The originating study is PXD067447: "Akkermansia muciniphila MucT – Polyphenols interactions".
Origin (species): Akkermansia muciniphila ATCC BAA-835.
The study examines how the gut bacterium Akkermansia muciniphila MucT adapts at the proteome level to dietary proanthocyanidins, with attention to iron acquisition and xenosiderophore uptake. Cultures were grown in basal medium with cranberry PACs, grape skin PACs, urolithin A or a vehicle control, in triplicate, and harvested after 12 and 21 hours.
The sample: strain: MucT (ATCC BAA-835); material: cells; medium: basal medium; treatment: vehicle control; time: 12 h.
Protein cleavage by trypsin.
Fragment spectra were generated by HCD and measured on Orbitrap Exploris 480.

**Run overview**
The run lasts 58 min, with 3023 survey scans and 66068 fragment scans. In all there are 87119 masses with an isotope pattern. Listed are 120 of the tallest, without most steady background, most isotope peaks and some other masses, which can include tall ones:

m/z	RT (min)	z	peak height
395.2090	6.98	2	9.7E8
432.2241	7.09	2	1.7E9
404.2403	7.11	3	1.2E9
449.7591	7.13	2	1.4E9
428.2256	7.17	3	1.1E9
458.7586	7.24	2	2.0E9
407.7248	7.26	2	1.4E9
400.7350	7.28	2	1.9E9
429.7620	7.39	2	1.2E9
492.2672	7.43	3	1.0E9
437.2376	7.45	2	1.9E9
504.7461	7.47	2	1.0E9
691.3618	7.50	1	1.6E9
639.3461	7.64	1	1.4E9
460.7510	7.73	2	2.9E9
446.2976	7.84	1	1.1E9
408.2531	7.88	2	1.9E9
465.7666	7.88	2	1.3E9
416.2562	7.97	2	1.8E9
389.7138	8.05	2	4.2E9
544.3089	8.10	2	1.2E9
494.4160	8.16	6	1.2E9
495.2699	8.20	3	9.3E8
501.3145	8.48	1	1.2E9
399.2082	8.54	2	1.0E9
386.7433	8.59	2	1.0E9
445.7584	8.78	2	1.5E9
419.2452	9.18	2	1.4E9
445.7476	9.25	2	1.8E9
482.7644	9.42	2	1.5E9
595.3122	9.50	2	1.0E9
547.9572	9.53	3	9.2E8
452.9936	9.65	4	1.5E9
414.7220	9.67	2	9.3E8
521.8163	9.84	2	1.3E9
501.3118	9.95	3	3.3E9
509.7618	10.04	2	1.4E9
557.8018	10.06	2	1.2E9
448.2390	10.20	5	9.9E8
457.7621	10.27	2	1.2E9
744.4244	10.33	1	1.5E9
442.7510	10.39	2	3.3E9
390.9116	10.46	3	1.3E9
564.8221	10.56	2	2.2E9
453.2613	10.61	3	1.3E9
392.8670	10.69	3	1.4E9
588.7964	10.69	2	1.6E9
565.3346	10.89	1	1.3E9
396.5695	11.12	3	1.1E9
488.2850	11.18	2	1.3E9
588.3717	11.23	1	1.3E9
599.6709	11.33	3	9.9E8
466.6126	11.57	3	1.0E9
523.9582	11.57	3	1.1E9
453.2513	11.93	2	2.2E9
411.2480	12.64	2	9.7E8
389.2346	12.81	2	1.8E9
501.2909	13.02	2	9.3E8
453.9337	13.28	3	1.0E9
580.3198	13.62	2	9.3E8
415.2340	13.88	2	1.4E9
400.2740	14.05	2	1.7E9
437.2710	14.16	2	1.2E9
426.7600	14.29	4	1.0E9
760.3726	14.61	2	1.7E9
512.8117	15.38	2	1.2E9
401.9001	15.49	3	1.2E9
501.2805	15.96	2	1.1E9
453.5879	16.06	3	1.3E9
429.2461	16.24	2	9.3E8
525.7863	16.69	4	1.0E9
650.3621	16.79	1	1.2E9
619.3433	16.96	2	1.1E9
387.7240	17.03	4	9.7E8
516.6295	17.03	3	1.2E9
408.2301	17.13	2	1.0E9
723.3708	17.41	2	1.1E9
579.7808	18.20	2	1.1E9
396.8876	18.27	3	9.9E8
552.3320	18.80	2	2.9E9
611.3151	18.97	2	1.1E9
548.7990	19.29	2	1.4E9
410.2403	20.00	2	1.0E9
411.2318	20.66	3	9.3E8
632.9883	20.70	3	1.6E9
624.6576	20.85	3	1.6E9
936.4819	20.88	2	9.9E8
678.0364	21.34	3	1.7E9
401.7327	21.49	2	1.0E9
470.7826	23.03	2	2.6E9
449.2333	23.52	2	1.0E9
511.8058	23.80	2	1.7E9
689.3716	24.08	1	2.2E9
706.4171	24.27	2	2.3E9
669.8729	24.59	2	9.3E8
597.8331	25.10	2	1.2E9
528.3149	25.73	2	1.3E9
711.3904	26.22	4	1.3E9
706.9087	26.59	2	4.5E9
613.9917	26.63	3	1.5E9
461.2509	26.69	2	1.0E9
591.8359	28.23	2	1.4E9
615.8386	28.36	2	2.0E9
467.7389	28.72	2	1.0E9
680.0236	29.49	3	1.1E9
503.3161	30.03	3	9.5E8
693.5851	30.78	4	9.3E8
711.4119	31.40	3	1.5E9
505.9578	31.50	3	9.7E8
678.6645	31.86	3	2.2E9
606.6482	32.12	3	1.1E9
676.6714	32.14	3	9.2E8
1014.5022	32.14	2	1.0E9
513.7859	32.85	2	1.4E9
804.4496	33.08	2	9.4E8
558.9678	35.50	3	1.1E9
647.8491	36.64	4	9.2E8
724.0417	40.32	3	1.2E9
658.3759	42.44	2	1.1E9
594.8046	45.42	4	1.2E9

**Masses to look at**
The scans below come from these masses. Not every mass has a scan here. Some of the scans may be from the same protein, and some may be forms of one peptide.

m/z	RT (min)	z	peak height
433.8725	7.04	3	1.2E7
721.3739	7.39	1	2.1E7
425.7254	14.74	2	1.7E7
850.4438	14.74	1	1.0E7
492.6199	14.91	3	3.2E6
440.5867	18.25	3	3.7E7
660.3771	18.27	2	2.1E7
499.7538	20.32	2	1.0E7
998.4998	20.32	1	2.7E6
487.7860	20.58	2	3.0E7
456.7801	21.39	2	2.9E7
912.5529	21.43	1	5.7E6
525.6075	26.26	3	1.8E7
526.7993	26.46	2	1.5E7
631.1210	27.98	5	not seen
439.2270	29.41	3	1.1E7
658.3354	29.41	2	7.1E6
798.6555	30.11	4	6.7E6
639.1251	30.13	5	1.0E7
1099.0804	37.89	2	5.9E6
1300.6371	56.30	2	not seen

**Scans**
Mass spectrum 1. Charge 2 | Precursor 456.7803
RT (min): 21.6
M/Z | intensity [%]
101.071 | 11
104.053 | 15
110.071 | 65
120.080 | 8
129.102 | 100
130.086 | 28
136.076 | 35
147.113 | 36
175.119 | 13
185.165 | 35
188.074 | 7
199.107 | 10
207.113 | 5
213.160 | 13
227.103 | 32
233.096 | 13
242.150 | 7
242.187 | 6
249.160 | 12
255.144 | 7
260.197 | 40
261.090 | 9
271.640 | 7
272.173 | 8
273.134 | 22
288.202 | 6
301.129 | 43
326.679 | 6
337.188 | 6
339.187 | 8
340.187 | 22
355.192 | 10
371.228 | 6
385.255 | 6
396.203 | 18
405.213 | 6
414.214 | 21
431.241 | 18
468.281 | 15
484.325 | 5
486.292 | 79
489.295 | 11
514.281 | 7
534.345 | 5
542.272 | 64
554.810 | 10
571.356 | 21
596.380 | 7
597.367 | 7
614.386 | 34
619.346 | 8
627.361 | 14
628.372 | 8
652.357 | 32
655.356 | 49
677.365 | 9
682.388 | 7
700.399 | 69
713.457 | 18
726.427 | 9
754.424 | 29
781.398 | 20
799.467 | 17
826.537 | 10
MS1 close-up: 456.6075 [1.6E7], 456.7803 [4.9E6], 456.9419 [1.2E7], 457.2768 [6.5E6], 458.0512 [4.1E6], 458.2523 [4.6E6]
Possible sequences:
1. IVESVLPR - secure
Interpreted peaks:
y(6): 700.399
a(2): 185.165
y(5): 571.356
y(7): 799.467
b(2): 213.160
y(1): 175.119
y(2): 272.173
y(2)-NH3: 255.144
y(6)-H2O: 682.388
y(3): 385.255
y(4): 484.325
Likely also present: HYLQLVKPELK, 3+, precursor 456.61. Ions: y(1) 147.113, y(2) 260.197, b(2) 301.129, b(3) 414.214, y(4) 486.292, b(4) 542.272, y(5) 614.386, b(5) 655.356, y(6) 713.457, b(6) 754.424, y(7) 826.537

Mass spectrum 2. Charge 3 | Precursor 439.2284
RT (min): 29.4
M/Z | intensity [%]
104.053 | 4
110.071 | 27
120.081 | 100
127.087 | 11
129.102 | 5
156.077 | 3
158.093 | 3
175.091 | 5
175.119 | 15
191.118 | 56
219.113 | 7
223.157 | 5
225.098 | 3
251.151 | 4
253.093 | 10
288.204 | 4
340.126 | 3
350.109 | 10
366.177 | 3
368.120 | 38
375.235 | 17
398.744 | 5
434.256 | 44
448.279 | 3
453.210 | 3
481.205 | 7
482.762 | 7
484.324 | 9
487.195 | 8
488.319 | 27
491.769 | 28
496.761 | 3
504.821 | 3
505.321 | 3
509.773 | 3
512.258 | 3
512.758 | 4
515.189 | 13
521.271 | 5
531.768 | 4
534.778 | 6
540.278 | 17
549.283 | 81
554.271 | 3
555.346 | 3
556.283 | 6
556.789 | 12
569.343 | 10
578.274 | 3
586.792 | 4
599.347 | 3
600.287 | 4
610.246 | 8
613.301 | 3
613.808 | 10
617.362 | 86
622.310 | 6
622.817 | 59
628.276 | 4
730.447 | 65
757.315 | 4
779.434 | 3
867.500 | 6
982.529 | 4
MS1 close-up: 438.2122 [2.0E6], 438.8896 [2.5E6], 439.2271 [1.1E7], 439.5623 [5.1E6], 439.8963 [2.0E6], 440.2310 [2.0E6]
Possible sequences:
1. AFDDHIELSLR - secure
Interpreted peaks:
imm(F): 120.081
y(5): 617.362
y(9)^2: 549.283
y(6): 730.447
y(10)^2: 622.817
a(2): 191.118
y(7)^2: 434.256
int(DDH): 368.120
y(8)^2: 491.769
imm(H): 110.071
y(4): 488.319
y(9)-H2O^2: 540.278
y(3): 375.235
y(1): 175.119
int(FDDH): 515.189
int(DH): 253.093
y(10)-H2O^2: 613.808
int(DDHI): 481.205
y(8)-H2O^2: 482.762
b(2): 219.113
y(7): 867.500
int(HI-CO): 223.157
y(2): 288.204
int(HI): 251.151
y(8): 982.529
int(DH-CO): 225.098
int(DHI): 366.177
y(5)-H2O: 599.347
y(1)-NH3: 158.093

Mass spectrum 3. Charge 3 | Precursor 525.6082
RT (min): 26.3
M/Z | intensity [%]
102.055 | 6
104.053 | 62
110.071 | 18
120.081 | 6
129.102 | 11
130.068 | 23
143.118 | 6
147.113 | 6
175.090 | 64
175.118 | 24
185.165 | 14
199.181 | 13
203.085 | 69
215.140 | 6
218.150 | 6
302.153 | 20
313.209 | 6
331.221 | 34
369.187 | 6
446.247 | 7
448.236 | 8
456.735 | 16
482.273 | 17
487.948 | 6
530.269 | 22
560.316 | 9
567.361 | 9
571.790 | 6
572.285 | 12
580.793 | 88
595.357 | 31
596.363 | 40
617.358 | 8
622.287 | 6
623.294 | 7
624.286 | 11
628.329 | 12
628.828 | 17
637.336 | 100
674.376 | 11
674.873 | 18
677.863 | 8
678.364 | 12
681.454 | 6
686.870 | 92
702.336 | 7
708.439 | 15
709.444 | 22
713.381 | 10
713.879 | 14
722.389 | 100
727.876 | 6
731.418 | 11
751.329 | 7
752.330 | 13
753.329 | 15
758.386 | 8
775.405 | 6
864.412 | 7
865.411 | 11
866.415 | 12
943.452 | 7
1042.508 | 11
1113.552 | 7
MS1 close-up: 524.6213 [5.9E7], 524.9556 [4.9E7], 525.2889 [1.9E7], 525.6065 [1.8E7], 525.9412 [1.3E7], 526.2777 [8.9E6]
Possible sequences:
1. MAVITFHSLEDRR - secure
Interpreted peaks:
y(10)^2: 637.336
y(12)^2: 722.389
y(11)^2: 686.870
y(9)^2: 580.793
b(2): 203.085
a(2): 175.090
imm(M): 104.053
y(2): 331.221
y(1): 175.118
y(8)^2: 530.269
b(3): 302.153
imm(H): 110.071
y(10)-NH3^2: 628.828
y(7)^2: 456.735
y(12)-NH3^2: 713.879
y(10)-H2O^2: 628.329
y(11)-H2O^2+i: 678.364
y(9)-NH3^2: 572.285
y(8)-NH3: 1042.508
y(12)-H2O^2: 713.381
y(11)-H2O^2: 677.863
y(6)-NH3: 758.386
y(3): 446.247
y(9)-H2O^2: 571.790
y(6): 775.405
y(2)-H2O: 313.209
imm(F): 120.081
int(IT): 215.140
imm(E): 102.055

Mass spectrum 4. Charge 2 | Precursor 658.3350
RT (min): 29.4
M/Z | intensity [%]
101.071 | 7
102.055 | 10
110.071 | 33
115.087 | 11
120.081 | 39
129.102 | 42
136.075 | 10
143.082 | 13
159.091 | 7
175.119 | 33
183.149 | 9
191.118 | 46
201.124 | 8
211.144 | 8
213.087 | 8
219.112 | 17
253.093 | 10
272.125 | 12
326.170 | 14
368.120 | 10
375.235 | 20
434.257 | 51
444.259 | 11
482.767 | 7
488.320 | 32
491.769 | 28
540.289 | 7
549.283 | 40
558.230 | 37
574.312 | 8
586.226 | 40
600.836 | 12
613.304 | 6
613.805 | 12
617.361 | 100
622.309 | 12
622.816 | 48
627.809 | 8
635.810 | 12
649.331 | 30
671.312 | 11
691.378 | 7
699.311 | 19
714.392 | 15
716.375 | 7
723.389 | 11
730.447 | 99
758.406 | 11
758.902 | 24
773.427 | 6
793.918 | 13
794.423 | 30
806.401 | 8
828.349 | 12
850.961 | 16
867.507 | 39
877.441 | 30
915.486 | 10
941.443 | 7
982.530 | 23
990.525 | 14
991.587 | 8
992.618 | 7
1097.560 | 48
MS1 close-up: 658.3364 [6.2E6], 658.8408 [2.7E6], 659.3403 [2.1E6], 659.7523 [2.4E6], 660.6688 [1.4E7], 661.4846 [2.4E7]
Same neutral mass as scan 2, in a different charge state and at about the same time. Recurring here: that scan's y(5), y(6), y(7), y(7)^2, y(8), y(8)^2, y(9)^2 and y(10)^2.
Possible sequences:
1. AFDDHIELSLR - secure
Interpreted peaks:
y(5): 617.361
y(6): 730.447
y(7)^2: 434.257
y(10)^2: 622.816
y(9): 1097.560
a(2): 191.118
y(9)^2: 549.283
b(5): 586.226
imm(F): 120.081
y(7): 867.507
a(5): 558.230
y(1): 175.119
imm(H): 110.071
y(4): 488.320
parent-H2O^2: 649.331
y(8)^2: 491.769
y(8): 982.530
y(3): 375.235
b(6): 699.311
b(2): 219.112
b(7): 828.349
a(6): 671.312
int(DH): 253.093
imm(E): 102.055
int(DDH): 368.120
int(LS): 201.124
b(8): 941.443
y(8)-H2O^2: 482.767

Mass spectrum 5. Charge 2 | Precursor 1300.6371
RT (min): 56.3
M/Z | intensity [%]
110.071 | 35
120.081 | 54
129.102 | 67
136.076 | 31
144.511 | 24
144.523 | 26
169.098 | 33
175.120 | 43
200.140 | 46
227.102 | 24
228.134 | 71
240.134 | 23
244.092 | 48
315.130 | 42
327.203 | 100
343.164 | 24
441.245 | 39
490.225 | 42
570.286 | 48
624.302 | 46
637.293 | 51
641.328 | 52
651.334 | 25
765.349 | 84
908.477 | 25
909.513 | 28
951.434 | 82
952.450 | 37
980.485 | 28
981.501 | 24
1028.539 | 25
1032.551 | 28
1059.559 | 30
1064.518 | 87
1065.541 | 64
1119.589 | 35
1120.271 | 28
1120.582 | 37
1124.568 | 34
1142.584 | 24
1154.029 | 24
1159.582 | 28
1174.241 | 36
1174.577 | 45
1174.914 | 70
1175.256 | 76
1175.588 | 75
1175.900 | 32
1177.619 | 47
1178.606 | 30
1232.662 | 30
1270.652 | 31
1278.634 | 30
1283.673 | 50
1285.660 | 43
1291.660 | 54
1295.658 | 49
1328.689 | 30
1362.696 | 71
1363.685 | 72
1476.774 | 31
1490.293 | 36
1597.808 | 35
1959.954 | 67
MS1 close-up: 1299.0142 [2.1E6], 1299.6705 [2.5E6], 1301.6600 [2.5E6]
Possible sequences:
1. NLVNEAPEEEIANILWQFGEER - secure
Interpreted peaks:
b(3): 327.203
y(8): 1064.518
y(6): 765.349
y(7): 951.434
b(2): 228.134
y(11): 1362.696
y(16): 1959.954
imm(F): 120.081
y(10): 1291.660
b(6): 641.328
y(5): 637.293
b(5): 570.286
int(NE): 244.092
y(9): 1177.619
b(6)-NH3: 624.302
a(2): 200.140
y(1): 175.120
y(4): 490.225
int(NEA): 315.130
b(4): 441.245
int(AP): 169.098
y(16)^2: 980.485
y(9)-H2O: 1159.582
int(PE): 227.102
int(VNE): 343.164

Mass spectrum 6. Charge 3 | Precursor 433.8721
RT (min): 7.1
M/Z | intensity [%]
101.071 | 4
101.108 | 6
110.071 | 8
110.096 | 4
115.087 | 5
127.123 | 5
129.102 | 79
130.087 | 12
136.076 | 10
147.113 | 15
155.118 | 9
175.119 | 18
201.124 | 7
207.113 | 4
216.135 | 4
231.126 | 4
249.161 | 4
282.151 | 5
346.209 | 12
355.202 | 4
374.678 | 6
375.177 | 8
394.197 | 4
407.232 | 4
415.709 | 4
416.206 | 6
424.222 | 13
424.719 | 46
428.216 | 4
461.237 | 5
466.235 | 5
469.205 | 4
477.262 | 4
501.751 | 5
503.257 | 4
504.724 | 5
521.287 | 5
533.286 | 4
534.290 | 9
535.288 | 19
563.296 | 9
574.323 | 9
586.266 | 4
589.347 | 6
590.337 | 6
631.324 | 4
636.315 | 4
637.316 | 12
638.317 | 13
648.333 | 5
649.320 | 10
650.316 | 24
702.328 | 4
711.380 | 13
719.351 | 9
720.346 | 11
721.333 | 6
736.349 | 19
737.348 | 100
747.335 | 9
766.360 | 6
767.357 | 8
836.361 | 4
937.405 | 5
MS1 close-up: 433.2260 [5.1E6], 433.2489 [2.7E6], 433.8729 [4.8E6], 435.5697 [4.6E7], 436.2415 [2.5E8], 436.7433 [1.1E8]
Possible sequences: unidentified

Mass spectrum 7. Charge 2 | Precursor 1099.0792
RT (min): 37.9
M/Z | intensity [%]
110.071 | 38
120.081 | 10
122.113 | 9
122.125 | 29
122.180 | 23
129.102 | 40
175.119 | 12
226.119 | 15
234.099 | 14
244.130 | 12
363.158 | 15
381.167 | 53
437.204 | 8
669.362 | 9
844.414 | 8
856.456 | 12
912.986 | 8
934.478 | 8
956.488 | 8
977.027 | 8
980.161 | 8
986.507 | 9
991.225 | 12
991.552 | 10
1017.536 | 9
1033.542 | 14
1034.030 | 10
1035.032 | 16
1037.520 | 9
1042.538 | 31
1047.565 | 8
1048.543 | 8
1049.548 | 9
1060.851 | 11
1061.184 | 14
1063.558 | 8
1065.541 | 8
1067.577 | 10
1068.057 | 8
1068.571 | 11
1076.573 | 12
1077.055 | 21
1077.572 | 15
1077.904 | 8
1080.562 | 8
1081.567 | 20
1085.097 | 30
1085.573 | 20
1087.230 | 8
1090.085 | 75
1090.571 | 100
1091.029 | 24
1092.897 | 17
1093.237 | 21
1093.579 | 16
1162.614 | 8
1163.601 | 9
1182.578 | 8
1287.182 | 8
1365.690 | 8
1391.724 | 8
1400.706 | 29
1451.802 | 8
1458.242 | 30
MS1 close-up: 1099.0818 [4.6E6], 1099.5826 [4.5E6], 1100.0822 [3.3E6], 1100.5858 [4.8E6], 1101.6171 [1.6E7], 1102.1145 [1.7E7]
Possible sequences: none found

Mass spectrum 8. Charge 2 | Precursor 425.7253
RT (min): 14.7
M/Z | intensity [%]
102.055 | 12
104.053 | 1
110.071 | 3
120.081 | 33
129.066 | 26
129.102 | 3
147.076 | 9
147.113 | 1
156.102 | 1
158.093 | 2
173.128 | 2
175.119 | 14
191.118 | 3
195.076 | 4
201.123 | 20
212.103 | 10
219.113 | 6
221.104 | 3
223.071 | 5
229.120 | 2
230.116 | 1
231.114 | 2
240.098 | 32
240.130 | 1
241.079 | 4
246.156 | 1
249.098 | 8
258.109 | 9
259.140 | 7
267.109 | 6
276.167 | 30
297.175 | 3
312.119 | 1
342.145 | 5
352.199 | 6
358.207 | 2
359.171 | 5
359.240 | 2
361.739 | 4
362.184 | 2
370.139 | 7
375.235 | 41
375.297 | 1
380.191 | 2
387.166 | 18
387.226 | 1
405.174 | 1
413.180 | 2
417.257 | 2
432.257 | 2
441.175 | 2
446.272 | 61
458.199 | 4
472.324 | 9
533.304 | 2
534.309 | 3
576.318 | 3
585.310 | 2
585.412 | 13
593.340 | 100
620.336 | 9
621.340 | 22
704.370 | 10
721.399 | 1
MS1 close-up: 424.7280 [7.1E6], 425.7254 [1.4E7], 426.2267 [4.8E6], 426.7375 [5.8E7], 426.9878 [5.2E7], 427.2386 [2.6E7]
Possible sequences:
1. EQFAVTR - secure
Interpreted peaks:
y(5): 593.340
y(4): 446.272
y(3): 375.235
imm(F): 120.081
b(2)-H2O: 240.098
y(2): 276.167
int(VT): 201.123
b(3)-H2O: 387.166
y(1): 175.119
a(1): 102.055
y(6)-NH3: 704.370
b(2): 258.109
y(2)-NH3: 259.140
int(FA): 219.113
y(6)-H2O^2: 352.199
b(2)-NH3: 241.079
b(4)-H2O: 458.199
int(FA-CO): 191.118
y(5)^2: 297.175
y(5)-NH3: 576.318
y(3)-NH3: 358.207
y(1)-NH3: 158.093
int(VT-CO): 173.128
y(6): 721.399
b(3): 405.174
a(2): 230.116
Likely also present: EHILLAR, 2+, precursor 426.26. Ions: y(2) 246.156, b(2) 267.109, y(3) 359.240, b(3) 380.191, y(4) 472.324, y(5) 585.412

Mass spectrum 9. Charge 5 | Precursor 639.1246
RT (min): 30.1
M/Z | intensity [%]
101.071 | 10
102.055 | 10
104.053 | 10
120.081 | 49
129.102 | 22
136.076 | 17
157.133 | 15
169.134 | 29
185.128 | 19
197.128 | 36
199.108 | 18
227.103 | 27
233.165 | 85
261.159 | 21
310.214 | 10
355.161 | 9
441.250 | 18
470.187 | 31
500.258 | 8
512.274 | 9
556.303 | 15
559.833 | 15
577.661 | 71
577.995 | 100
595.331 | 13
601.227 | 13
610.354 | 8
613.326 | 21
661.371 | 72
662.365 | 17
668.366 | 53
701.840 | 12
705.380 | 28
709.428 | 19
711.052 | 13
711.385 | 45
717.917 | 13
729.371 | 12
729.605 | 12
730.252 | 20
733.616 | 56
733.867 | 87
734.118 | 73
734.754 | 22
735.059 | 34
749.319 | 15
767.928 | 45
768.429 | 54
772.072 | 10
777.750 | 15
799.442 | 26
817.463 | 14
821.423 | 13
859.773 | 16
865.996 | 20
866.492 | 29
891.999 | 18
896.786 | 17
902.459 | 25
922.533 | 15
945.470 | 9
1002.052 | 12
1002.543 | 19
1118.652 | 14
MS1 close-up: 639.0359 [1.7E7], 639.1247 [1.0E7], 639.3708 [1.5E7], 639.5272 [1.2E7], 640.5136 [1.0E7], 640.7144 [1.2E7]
Possible sequences:
1. FIPEQDMEAQGYGKYLPLLHREGTDRK - secure
Interpreted peaks:
a(2): 233.165
y(11)^2: 661.371
y(17)^3: 668.366
imm(F): 120.081
int(PEQD): 470.187
y(13)^2: 799.442
y(23)^3: 902.459
y(1)-H2O: 129.102
b(2): 261.159
y(15)^2: 891.999
y(11)^3: 441.250
imm(Y): 136.076
y(22)^3: 859.773
y(20)^3: 777.750
y(9)^2: 556.303
int(PEQDM): 601.227
y(21)^3: 821.423
y(12)^2: 717.917
y(18)^3: 711.052
y(17)^2: 1002.052
imm(Q): 101.071
imm(M): 104.053
imm(E): 102.055
int(PEQ): 355.161
y(24)^3: 945.470

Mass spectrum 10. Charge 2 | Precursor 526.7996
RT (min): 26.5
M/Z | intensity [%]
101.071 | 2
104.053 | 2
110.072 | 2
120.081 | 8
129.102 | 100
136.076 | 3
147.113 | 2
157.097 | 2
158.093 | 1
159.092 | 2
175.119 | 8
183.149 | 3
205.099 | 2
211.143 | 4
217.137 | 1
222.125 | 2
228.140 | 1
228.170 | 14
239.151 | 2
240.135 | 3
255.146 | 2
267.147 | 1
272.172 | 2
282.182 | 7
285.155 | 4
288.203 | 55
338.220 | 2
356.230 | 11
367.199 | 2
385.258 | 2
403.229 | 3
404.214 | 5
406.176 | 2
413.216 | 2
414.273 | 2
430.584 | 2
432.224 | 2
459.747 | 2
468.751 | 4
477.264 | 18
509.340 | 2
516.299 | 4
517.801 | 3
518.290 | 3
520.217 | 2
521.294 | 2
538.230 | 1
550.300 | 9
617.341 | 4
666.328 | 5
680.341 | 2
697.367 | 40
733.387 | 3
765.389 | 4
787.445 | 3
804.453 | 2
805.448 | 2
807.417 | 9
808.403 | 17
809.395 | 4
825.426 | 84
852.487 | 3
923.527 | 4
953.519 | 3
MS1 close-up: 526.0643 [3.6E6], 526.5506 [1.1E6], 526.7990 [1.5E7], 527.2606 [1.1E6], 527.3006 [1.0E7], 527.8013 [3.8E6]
Possible sequences:
1. VKQFFDLR - secure
Interpreted peaks:
y(6): 825.426
y(2): 288.203
y(5): 697.367
y(7)^2: 477.264
y(6)-NH3: 808.403
b(2): 228.170
b(3): 356.230
y(6)-H2O: 807.417
y(4): 550.300
imm(F): 120.081
y(1): 175.119
y(6)-H2O^2: 404.214
y(7)-NH3^2: 468.751
b(6): 765.389
b(2)-NH3: 211.143
y(3): 403.229
y(7): 953.519
parent-NH3^2: 518.290
b(3)-H2O: 338.220
imm(Q): 101.071
y(5)-NH3: 680.341
y(6)^2: 413.216
y(1)-NH3: 158.093
int(QFFD): 538.230

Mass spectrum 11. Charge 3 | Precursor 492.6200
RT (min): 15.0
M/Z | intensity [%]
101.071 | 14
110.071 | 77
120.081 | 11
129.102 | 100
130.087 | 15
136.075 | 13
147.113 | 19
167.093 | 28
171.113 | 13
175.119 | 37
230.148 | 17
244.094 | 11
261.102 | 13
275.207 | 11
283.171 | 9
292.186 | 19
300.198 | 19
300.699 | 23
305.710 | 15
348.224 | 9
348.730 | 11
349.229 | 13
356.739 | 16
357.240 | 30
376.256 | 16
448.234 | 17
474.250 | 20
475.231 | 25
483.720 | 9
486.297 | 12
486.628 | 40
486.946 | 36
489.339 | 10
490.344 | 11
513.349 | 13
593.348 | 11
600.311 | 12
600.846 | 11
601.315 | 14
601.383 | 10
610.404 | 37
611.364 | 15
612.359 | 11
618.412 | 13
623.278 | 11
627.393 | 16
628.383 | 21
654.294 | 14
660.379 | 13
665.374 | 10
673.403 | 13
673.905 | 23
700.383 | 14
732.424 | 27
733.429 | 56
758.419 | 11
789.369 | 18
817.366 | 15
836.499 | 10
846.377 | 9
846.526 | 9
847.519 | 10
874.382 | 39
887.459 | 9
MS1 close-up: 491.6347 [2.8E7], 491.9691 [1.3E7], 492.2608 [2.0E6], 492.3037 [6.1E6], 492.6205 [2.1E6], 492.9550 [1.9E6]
Possible sequences:
1. RVLTREQFAVTR - probable
Interpreted peaks:
y(1): 175.119
parent-NH3^3: 486.946
imm(Q): 101.071
y(11)^2: 660.379
b(2)-NH3^2: 120.081
b(10)^2: 600.846
y(5): 593.348

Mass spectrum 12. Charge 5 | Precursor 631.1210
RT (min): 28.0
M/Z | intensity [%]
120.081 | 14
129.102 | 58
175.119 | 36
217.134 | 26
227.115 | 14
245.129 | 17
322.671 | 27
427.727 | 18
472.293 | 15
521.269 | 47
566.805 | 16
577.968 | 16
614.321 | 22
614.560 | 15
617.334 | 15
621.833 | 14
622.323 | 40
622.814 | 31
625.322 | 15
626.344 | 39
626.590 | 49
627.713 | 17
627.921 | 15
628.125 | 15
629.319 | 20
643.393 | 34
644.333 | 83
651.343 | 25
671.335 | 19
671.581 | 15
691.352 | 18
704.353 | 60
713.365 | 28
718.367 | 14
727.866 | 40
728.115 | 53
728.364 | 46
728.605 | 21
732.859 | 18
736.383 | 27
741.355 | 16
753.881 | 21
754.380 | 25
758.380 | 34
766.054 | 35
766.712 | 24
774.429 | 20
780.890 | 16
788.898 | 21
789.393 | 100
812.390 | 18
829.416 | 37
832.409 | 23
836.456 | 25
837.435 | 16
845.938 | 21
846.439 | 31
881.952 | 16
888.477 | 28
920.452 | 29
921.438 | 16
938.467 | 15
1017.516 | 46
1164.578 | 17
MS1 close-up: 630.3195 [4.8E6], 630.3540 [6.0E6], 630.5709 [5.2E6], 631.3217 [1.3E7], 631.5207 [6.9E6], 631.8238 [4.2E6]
Possible sequences:
1. SRPEIDRPEWPAPRPNPDYCFRPLSR - probable
Interpreted peaks:
b(18)^3: 704.353
y(8)^2: 521.269
y(1): 175.119
y(19)^3: 766.712
y(16)^3: 629.319
y(17)^3: 691.352
y(12)^2: 732.859
b(7)^2: 427.727
parent-NH3^5: 627.713
y(4): 472.293
b(2)-NH3: 227.115
imm(F): 120.081
Likely also present: IDRAFADMKALESGAIANPDEKR, 4+, precursor 630.32. Ions: y(5) 644.333, y(6) 758.380, b(7) 789.393, y(7) 829.416

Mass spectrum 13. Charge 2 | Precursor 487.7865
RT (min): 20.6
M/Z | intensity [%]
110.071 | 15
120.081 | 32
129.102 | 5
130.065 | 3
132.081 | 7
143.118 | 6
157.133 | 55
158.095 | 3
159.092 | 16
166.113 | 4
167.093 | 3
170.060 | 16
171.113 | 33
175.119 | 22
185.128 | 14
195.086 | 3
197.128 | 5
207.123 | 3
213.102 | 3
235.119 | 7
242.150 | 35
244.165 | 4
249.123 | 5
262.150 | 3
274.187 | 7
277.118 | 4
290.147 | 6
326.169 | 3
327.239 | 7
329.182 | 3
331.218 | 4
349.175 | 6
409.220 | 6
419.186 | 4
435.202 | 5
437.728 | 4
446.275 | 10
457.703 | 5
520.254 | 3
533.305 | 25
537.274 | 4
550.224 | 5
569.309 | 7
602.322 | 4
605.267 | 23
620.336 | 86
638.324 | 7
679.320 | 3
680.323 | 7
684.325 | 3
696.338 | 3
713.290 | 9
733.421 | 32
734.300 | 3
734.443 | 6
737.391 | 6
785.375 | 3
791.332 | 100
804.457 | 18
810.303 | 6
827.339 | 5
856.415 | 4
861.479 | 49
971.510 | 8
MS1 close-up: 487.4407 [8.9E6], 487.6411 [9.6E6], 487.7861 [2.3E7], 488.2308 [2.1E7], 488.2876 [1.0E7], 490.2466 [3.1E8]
Possible sequences:
1. LGALSSGLTR - secure
Interpreted peaks:
y(6): 620.336
int(AL-CO): 157.133
y(9): 861.479
b(3): 242.150
b(2): 171.113
y(7): 733.421
y(5): 533.305
y(1): 175.119
y(8): 804.457
int(AL): 185.128
y(4): 446.275
a(2): 143.118
y(6)-H2O: 602.322
int(GALS): 329.182
y(1)-NH3: 158.095
Likely also present: WATDSRPIDPEGHPHVTQFSR, 5+, precursor 487.44. Ions: y(2) 262.150, y(3) 409.220, y(5) 638.324, y(6) 737.391, y(8) 971.510

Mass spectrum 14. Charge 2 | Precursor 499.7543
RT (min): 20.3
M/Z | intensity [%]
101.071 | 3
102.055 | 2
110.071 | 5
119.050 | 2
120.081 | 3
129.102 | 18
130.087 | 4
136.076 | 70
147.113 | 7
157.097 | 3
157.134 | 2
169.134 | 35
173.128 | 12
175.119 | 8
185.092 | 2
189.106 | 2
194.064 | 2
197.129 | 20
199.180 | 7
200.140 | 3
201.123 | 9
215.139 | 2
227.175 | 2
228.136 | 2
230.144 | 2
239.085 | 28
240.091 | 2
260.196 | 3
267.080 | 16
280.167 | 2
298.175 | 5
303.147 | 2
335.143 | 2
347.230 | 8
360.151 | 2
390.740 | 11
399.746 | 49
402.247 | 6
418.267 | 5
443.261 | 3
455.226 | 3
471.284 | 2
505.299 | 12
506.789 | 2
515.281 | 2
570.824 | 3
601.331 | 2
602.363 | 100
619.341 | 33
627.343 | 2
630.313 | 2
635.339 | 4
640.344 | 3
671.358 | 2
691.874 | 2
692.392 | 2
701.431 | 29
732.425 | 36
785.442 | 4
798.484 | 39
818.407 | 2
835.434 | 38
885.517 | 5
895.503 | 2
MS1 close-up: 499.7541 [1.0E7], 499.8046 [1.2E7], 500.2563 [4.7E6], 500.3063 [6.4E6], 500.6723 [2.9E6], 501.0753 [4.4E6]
Possible sequences:
1. YCINSASLK - secure
Interpreted peaks:
imm(Y): 136.076
y(8): 835.434
y(7): 732.425
y(6): 619.341
a(2): 239.085
y(1)-H2O: 129.102
b(2): 267.080
y(5): 505.299
y(4)-NH3^2: 201.123
y(3): 347.230
y(1): 147.113
y(4): 418.267
y(1)-NH3: 130.087
y(2): 260.196
y(6)-H2O: 601.331
int(NSAS): 360.151
y(8)-NH3: 818.407

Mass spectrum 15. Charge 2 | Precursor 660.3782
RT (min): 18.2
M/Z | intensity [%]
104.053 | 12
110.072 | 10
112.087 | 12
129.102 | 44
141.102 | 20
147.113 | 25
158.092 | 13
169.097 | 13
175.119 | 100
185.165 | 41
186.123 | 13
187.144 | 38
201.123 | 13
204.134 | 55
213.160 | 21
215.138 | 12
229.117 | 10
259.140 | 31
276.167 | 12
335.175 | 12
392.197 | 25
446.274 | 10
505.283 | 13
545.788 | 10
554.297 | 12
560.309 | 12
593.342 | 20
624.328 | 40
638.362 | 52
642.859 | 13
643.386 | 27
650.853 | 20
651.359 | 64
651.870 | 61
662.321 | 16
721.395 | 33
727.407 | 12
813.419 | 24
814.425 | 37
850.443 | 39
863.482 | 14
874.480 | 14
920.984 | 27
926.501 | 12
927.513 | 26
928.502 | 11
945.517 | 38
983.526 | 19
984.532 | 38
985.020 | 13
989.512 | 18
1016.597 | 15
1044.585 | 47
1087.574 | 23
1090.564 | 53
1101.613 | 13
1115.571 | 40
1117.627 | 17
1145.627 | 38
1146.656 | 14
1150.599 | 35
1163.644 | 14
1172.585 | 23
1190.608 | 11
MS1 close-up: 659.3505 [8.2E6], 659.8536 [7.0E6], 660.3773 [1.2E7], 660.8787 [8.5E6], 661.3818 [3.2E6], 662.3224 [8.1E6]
Compared with scan 8, the neutral mass is about 469.31 Da heavier. The peaks in common include that scan's y(1), y(2), y(4), y(5) and y(6). Moved by the same mass: that scan's b(2) to 727.407 (b(6) here), b(3) to 874.480 (b(7) here).
Possible sequences:
1. VLTREQFAVTR - secure
Interpreted peaks:
y(1): 175.119
y(9)-NH3: 1090.564
b(9): 1044.585
a(2): 185.165
y(7): 850.443
b(8): 945.517
int(LT-CO): 187.144
b(10): 1145.627
y(6): 721.395
y(2)-NH3: 259.140
b(8)-H2O: 927.513
b(2): 213.160
y(5): 593.342
y(8)-NH3: 989.512
b(7): 874.480
y(1)-NH3: 158.092
int(VT): 201.123
int(LT): 215.138
y(9)^2: 554.297
imm(R-NH3): 112.087
y(2): 276.167
b(6): 727.407
y(4): 446.274
y(9)-NH3^2: 545.788
Likely also present: AAGNRLTEIGMGK, 2+, precursor 659.35. Ions: y(1) 147.113, y(2) 204.134, y(3) 335.175, y(4) 392.197, y(5) 505.283, b(8) 813.419, b(9) 926.501, b(10) 983.526

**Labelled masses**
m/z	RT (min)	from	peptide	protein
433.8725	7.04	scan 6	not assigned	-
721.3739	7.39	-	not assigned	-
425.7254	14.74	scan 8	EQFAVTR	msrB
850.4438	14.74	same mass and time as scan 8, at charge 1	EQFAVTR	msrB
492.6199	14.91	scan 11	RVLTREQFAVTR	msrB
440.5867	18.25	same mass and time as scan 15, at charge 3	VLTREQFAVTR	msrB
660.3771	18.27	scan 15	VLTREQFAVTR	msrB
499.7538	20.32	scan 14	YCINSASLK	msrB
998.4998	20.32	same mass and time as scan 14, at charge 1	YCINSASLK	msrB
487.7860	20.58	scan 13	LGALSSGLTR	rsmH
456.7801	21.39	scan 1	IVESVLPR	rsmH
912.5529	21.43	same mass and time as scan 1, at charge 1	IVESVLPR	rsmH
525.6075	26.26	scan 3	MAVITFHSLEDRR	rsmH
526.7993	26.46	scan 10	VKQFFDLR	rsmH
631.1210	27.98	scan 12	SRPEIDRPEWPAPRPNPDYCFRPLSR	rsmH
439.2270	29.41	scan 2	AFDDHIELSLR	rsmH
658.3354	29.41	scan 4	AFDDHIELSLR	rsmH
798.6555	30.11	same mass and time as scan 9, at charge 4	FIPEQDMEAQGYGKYLPLLHREGTDRK	msrB
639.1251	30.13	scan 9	FIPEQDMEAQGYGKYLPLLHREGTDRK	msrB
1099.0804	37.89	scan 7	not assigned	-
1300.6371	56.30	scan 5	NLVNEAPEEEIANILWQFGEER	rsmH

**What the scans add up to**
- Scans 1, 2, 3, 4, 5, 10, 12 and 13: 7 peptides of Ribosomal RNA small subunit methyltransferase H (rsmH, B2UPL0). These scans cover residues 86-106, 349-370, 397-404 and 446-492 of its 520 residues.
- Scans 8, 9, 11, 14 and 15: 5 peptides of Multifunctional fusion protein (msrB, B2UQK3). These scans cover residues 230-241 and 336-371 of its 375 residues.